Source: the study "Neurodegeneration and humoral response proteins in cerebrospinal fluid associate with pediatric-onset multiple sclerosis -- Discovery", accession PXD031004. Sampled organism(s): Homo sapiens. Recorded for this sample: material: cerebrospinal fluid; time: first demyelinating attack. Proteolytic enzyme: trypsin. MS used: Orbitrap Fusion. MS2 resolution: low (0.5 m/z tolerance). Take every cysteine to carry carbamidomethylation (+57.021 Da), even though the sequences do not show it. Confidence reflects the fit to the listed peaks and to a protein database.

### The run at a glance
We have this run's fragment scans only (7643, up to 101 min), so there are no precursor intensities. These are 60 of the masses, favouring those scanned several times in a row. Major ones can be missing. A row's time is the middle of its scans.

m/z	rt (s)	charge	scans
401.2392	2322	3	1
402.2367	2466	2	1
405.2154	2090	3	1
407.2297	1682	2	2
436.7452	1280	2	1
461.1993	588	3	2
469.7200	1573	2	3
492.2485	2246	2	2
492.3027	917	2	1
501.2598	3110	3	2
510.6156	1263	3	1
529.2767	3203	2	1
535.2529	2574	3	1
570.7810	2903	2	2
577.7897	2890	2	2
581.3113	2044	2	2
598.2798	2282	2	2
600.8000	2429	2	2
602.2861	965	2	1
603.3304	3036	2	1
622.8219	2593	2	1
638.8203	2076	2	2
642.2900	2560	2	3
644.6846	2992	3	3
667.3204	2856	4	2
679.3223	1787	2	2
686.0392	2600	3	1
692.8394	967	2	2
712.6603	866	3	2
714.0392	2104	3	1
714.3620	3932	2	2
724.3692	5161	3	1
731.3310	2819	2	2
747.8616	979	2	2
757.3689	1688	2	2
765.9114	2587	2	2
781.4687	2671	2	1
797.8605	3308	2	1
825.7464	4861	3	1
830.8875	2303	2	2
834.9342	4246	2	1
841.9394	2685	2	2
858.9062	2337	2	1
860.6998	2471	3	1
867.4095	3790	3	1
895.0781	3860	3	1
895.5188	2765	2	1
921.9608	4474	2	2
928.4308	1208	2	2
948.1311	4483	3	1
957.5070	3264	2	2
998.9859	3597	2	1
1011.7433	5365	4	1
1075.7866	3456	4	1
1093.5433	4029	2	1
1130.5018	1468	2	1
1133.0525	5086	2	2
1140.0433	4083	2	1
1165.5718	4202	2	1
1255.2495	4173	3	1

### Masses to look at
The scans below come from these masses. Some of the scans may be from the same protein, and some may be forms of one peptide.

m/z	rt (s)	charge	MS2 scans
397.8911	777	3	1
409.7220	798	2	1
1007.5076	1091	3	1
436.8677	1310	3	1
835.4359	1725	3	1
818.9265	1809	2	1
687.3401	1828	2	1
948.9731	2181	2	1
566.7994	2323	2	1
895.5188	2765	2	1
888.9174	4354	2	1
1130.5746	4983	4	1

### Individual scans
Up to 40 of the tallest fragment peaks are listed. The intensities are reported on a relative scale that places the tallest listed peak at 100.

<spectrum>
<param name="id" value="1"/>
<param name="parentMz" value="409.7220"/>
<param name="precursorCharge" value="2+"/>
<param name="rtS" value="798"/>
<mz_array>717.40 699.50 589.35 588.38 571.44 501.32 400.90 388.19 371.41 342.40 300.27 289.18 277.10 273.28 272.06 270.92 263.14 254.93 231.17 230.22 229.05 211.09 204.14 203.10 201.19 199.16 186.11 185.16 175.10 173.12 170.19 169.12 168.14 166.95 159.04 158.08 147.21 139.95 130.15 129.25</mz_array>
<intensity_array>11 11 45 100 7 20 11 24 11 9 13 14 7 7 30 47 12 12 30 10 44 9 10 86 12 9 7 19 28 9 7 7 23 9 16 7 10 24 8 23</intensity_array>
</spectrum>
Suggested sequence: TTTSGVPR (prob. 85%); else TEERVGK (prob. 10%)
More than one sequence is compatible with the scan.
Protein: Dystroglycan 1 (DAG1, Q14118)
Assignments for the first candidate: 158.08 y1-NH3 | 175.10 y1 or a2 | 185.16 b2-H2O | 203.10 b2 | 400.90 precursor-H2O^2 | 717.40 y7

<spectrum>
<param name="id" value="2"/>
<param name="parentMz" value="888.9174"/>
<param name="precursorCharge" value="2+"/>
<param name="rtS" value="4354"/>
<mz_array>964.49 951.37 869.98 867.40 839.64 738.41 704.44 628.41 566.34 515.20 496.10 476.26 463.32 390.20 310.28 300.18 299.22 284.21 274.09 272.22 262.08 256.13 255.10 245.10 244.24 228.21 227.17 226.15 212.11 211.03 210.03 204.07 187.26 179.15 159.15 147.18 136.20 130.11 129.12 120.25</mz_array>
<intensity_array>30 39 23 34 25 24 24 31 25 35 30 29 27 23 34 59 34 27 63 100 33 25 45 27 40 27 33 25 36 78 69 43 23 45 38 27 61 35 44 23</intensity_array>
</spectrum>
Suggested sequence: WLYMDSNYLDTLSR (prob. 90%)
Protein: SLIT and NTRK-like protein 1 (SLITRK1, Q96PX8)
Assignments: 136.20 imm(Y) | 262.08 y2 | 272.22 a2 | 300.18 b2 | 463.32 b3 | 476.26 y4 | 566.34 a4 | 704.44 y6 | 867.40 y7

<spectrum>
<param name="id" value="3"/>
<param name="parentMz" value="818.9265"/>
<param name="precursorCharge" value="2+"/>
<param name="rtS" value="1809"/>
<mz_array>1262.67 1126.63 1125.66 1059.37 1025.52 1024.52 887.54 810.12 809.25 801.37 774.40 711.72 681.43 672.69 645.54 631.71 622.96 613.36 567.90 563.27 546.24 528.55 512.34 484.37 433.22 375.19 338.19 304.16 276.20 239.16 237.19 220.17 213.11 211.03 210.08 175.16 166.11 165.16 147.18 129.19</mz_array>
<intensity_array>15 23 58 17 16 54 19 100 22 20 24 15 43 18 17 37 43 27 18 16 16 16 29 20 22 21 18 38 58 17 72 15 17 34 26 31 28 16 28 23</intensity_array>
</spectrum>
Suggested sequence: FQVHTHLQ[Deamidated]VIEER (prob. 99%)
Protein: Amyloid beta precursor like protein 1 (APLP1, P51693)
Assignments: 175.16 y1 | 276.20 b2 | 304.16 y2 | 375.19 b3 | 433.22 y3 | 484.37 a4 | 512.34 b4 | 546.24 y4 | 563.27 y9^2 | 613.36 b5 | 622.96 y10-H2O^2 | 631.71 y10^2 | 645.54 y5 | 681.43 y11^2 | 774.40 y6 | 810.12 precursor-H2O^2 | 887.54 y7 | 1024.52 y8 | 1025.52 y8 M+1 | 1125.66 y9 | 1126.63 y9 M+1 | 1262.67 y10

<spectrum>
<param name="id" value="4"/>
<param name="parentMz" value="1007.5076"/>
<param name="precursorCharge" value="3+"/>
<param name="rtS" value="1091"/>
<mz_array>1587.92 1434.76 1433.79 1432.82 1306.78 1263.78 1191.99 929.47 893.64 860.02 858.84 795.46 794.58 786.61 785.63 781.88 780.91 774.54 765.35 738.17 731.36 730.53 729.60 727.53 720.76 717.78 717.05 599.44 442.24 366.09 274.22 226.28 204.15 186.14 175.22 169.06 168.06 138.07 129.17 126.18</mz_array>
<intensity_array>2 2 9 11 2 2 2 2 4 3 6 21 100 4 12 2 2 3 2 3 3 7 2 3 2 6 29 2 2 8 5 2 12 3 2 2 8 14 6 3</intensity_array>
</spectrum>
Suggested sequence: CRQALM[Oxidation]EEQVNGRLQGQLNEIYNLK (prob. 60%)
Protein: Testis-specific protein TEX28 (TEX28, O15482), if the peptide is right
Assignments: 129.17 y1-H2O | 717.05 b12^2 or y12^2 | 794.58 y13^2 or b13^2 | 893.64 y7 | 1191.99 y10 | 1432.82 y12 or b12

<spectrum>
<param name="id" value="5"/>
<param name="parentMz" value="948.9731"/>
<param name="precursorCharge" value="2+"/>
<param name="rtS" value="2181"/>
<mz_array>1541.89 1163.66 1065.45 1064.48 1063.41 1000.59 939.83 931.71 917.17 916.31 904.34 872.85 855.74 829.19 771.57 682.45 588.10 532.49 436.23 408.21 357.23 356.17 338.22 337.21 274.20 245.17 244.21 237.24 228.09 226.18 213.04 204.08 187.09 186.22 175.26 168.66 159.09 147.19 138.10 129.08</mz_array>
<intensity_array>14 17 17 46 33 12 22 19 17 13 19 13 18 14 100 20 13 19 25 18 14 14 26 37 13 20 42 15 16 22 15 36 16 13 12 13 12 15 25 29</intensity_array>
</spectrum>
Suggested sequence: GGLQPPDSKDDTPMTLPK (prob. 90%)
Protein: Amyloid beta precursor like protein 1 (APLP1, P51693)
Assignments: 129.08 y1-H2O | 147.19 y1 | 226.18 y2-H2O | 228.09 b3 | 244.21 y2 | 356.17 b4 | 357.23 y3 | 436.23 b5-NH3 | 771.57 y14^2 | 939.83 precursor-H2O^2 | 1000.59 y9-NH3 | 1541.89 y14

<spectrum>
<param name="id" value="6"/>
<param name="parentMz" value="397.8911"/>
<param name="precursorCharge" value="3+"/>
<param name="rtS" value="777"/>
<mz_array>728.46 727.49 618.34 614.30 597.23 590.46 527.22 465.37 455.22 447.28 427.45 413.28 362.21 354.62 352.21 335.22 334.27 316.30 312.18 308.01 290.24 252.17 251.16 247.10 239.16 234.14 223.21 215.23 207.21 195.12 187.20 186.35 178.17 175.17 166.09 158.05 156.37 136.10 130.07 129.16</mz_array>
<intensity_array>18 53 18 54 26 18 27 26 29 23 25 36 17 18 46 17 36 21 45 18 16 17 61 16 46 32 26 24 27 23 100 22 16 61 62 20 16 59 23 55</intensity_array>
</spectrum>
Suggested sequence: IHTILSNTHR (prob. 99%)
Protein: Plexin domain-containing protein 1 (PLXDC1, Q8IUK5)
Assignments: 175.17 y1 | 207.21 y3^2 | 223.21 a2 | 251.16 b2 | 308.01 y5^2 | 312.18 y2 | 352.21 b3 | 413.28 y3 | 447.28 b4-H2O | 465.37 b4 | 527.22 y4 | 614.30 y5 | 727.49 y6 | 728.46 y6 M+1

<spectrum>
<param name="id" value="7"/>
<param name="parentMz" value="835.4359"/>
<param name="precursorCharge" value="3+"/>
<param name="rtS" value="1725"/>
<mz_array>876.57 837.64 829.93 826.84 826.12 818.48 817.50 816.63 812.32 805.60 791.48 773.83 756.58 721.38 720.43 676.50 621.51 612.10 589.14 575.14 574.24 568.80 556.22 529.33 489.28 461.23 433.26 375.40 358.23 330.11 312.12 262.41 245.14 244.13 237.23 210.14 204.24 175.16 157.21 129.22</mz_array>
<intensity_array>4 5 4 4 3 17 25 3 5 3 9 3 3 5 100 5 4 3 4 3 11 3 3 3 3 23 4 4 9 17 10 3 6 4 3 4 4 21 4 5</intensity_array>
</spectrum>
Suggested sequence: SNQSTFSRPKGHLSEKMTLDLK (prob. 90%)
Protein: Serine/threonine-protein kinase 31 (STK31, Q9BXU1)
Assignments: 312.12 b3-H2O | 330.11 b3 | 358.23 y3-NH3 | 375.40 y3 | 489.28 y8^2 | 720.43 y6 | 721.38 y6 M+1

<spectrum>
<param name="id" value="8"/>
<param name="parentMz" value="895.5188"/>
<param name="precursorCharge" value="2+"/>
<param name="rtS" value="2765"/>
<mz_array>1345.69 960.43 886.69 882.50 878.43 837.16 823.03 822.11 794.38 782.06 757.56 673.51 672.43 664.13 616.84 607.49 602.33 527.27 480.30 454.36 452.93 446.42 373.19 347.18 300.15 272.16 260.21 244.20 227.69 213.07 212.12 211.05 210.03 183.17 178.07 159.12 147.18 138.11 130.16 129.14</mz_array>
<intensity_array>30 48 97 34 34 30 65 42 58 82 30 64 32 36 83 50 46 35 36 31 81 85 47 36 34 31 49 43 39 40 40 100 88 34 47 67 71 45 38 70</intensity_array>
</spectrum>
Suggested sequence: VKHDHTLSLTVLWLK (prob. 90%)
Protein: Neuronal cell adhesion molecule (NRCAM, Q92823)
Assignments: 129.14 y1-H2O | 147.18 y1 | 159.12 imm(W) | 260.21 y2 | 347.18 b3-H2O | 446.42 y3 | 480.30 b4 | 782.06 y13^2 | 886.69 precursor-H2O^2

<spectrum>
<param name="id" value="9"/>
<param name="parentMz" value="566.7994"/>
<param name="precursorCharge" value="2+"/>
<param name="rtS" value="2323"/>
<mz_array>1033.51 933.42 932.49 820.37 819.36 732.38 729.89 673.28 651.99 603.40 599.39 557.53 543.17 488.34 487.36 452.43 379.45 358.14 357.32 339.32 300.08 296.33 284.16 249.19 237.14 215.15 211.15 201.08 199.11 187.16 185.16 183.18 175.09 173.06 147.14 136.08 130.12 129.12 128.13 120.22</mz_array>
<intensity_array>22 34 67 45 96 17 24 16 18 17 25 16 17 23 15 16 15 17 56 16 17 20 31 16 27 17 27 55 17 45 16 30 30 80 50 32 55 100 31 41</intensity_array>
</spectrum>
Suggested sequence: VTISEDMPLK (prob. 99%)
Protein: Protocadherin Fat 2 (FAT2, Q9NYQ8)
Assignments: 129.12 y1-H2O | 147.14 y1 | 173.06 a2 | 183.18 b2-H2O | 201.08 b2 | 296.33 b3-H2O | 339.32 y3-H2O | 357.32 y3 | 358.14 y3 M+1 | 488.34 y4 | 603.40 y5 | 732.38 y6 | 819.36 y7 | 820.37 y7 M+1 | 932.49 y8 | 933.42 y8 M+1 | 1033.51 y9

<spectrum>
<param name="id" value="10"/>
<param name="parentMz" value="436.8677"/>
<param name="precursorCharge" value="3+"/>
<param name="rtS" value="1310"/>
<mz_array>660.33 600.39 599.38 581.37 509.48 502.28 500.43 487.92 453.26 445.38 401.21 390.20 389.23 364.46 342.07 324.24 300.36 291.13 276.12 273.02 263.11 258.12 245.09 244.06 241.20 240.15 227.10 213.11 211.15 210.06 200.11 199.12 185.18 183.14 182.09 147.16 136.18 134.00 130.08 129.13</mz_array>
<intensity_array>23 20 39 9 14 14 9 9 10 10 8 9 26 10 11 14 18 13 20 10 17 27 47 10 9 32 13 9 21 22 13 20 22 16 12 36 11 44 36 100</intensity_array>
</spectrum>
Suggested sequence: EKASEQESEGSK (prob. 90%)
Protein: AT-rich interactive domain-containing protein 5B (ARID5B, Q14865)
Assignments: 129.13 y1-H2O | 147.16 y1 | 240.15 b2-H2O | 258.12 b2 | 291.13 y3 | 445.38 b8^2

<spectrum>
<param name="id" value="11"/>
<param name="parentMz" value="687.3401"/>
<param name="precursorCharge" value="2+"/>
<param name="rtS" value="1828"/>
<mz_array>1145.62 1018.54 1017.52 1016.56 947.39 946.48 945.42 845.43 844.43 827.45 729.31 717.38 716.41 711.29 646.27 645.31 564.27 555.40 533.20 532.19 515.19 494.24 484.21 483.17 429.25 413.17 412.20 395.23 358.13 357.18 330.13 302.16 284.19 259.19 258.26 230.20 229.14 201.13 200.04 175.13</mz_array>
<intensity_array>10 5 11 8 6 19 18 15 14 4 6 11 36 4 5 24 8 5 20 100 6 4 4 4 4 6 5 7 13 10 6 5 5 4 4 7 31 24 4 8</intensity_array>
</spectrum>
Suggested sequence: VEQ[Deamidated]ATQAIPMER (prob. 95%)
Protein: Amyloid beta precursor like protein 1 (APLP1, P51693)
Assignments: 175.13 y1 | 201.13 a2 | 229.14 b2 | 330.13 a3 | 358.13 b3 | 412.20 b4-NH3 | 429.25 b4 | 515.19 y4-NH3 | 532.19 y4 | 533.20 y4 M+1 | 564.27 y10-H2O^2 | 645.31 y5 | 646.27 y5 M+1 | 711.29 b7-H2O | 716.41 y6 | 717.38 y6 M+1 | 729.31 b7 | 827.45 y7-NH3 | 844.43 y7 | 945.42 y8 | 1016.56 y9 | 1145.62 y10

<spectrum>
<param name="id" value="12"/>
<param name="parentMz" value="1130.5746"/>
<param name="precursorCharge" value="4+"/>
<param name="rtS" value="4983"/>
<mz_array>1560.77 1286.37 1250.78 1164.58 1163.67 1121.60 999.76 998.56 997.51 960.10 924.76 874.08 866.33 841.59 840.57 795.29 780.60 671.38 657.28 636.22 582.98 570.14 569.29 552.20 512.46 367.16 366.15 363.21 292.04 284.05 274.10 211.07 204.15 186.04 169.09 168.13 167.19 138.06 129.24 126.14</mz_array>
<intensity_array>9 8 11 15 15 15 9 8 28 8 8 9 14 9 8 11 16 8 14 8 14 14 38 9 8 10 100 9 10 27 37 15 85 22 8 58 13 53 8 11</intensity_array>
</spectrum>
Suggested sequence: LQQQAYSVFVVKGDLPDCEADQLLQIISVEEMDTPKLNGK (prob. 60%)
Protein: Ataxin-3-like protein (ATXN3L, Q9H3M9), if the peptide is right
Assignments: 204.15 y2 | 552.20 b5-NH3 | 569.29 b5 | 570.14 b5 M+1 | 582.98 b10^2 | 1560.77 y14

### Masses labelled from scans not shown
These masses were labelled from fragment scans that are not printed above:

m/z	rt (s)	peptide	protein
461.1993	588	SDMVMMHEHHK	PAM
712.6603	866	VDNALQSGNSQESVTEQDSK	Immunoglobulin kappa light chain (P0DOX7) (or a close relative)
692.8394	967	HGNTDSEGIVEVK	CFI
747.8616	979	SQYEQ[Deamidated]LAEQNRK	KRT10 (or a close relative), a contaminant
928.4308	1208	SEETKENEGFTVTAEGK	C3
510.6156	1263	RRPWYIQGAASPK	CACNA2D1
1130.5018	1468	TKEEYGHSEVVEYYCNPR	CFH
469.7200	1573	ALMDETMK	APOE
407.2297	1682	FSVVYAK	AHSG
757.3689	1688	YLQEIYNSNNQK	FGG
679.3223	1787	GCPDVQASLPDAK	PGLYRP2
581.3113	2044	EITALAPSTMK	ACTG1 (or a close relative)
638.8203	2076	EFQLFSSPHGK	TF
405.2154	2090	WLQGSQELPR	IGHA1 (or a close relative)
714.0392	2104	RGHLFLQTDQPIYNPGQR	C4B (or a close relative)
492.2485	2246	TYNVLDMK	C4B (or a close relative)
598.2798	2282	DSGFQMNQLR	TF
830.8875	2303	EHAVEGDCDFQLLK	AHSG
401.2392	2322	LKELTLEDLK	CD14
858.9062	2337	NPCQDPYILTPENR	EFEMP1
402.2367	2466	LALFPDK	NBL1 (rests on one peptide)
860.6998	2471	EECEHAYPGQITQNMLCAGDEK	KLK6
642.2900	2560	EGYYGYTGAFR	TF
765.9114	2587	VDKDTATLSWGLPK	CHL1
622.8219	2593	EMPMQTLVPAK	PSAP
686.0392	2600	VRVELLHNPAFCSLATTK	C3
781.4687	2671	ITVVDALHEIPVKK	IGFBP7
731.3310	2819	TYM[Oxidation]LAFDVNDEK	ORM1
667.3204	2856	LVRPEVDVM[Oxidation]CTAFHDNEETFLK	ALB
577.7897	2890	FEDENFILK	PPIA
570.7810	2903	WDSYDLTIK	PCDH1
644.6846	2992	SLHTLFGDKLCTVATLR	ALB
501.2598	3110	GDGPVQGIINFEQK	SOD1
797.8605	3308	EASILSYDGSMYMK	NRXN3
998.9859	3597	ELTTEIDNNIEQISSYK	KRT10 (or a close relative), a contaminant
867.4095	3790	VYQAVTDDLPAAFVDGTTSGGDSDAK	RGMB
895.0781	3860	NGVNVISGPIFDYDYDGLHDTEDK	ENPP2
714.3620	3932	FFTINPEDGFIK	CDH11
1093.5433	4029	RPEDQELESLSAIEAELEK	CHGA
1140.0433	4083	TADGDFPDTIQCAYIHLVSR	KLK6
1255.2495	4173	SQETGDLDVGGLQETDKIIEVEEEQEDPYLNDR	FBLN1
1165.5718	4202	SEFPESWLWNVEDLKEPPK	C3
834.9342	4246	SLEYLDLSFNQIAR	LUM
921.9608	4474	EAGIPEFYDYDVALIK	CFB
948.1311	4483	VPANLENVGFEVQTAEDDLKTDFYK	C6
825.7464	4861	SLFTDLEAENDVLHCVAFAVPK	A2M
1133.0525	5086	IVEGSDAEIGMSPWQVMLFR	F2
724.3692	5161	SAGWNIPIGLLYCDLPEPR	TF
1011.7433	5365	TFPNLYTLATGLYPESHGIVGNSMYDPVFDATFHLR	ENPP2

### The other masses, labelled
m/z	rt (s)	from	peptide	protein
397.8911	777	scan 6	IHTILSNTHR	PLXDC1
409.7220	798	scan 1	TTTSGVPR	DAG1
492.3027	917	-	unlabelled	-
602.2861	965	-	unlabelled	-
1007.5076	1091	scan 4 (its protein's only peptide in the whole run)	CRQALM[Oxidation]EEQVNGRLQGQLNEIYNLK (uncertain)	TEX28, if the peptide is right (rests on one peptide)
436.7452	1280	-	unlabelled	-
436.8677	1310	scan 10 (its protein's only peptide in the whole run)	EKASEQESEGSK	ARID5B (rests on one peptide)
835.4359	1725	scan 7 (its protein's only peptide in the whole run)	SNQSTFSRPKGHLSEKMTLDLK	STK31 (rests on one peptide)
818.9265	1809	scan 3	FQVHTHLQ[Deamidated]VIEER	APLP1
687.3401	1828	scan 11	VEQ[Deamidated]ATQAIPMER	APLP1
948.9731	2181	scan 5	GGLQPPDSKDDTPMTLPK	APLP1
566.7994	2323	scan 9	VTISEDMPLK	FAT2
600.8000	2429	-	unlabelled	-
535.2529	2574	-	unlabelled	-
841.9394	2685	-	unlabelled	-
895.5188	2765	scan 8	VKHDHTLSLTVLWLK	NRCAM
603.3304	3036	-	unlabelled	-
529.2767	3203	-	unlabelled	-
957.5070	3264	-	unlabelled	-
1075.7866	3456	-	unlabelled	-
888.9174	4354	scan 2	WLYMDSNYLDTLSR	SLITRK1
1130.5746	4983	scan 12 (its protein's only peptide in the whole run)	LQQQAYSVFVVKGDLPDCEADQLLQIISVEEMDTPKLNGK (uncertain)	ATXN3L, if the peptide is right (rests on one peptide)

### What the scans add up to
- Scans 3, 5 and 11: 3 peptides of Amyloid beta precursor like protein 1 (APLP1, P51693). These scans cover residues 107-118, 447-459 and 508-525 of its 650 residues.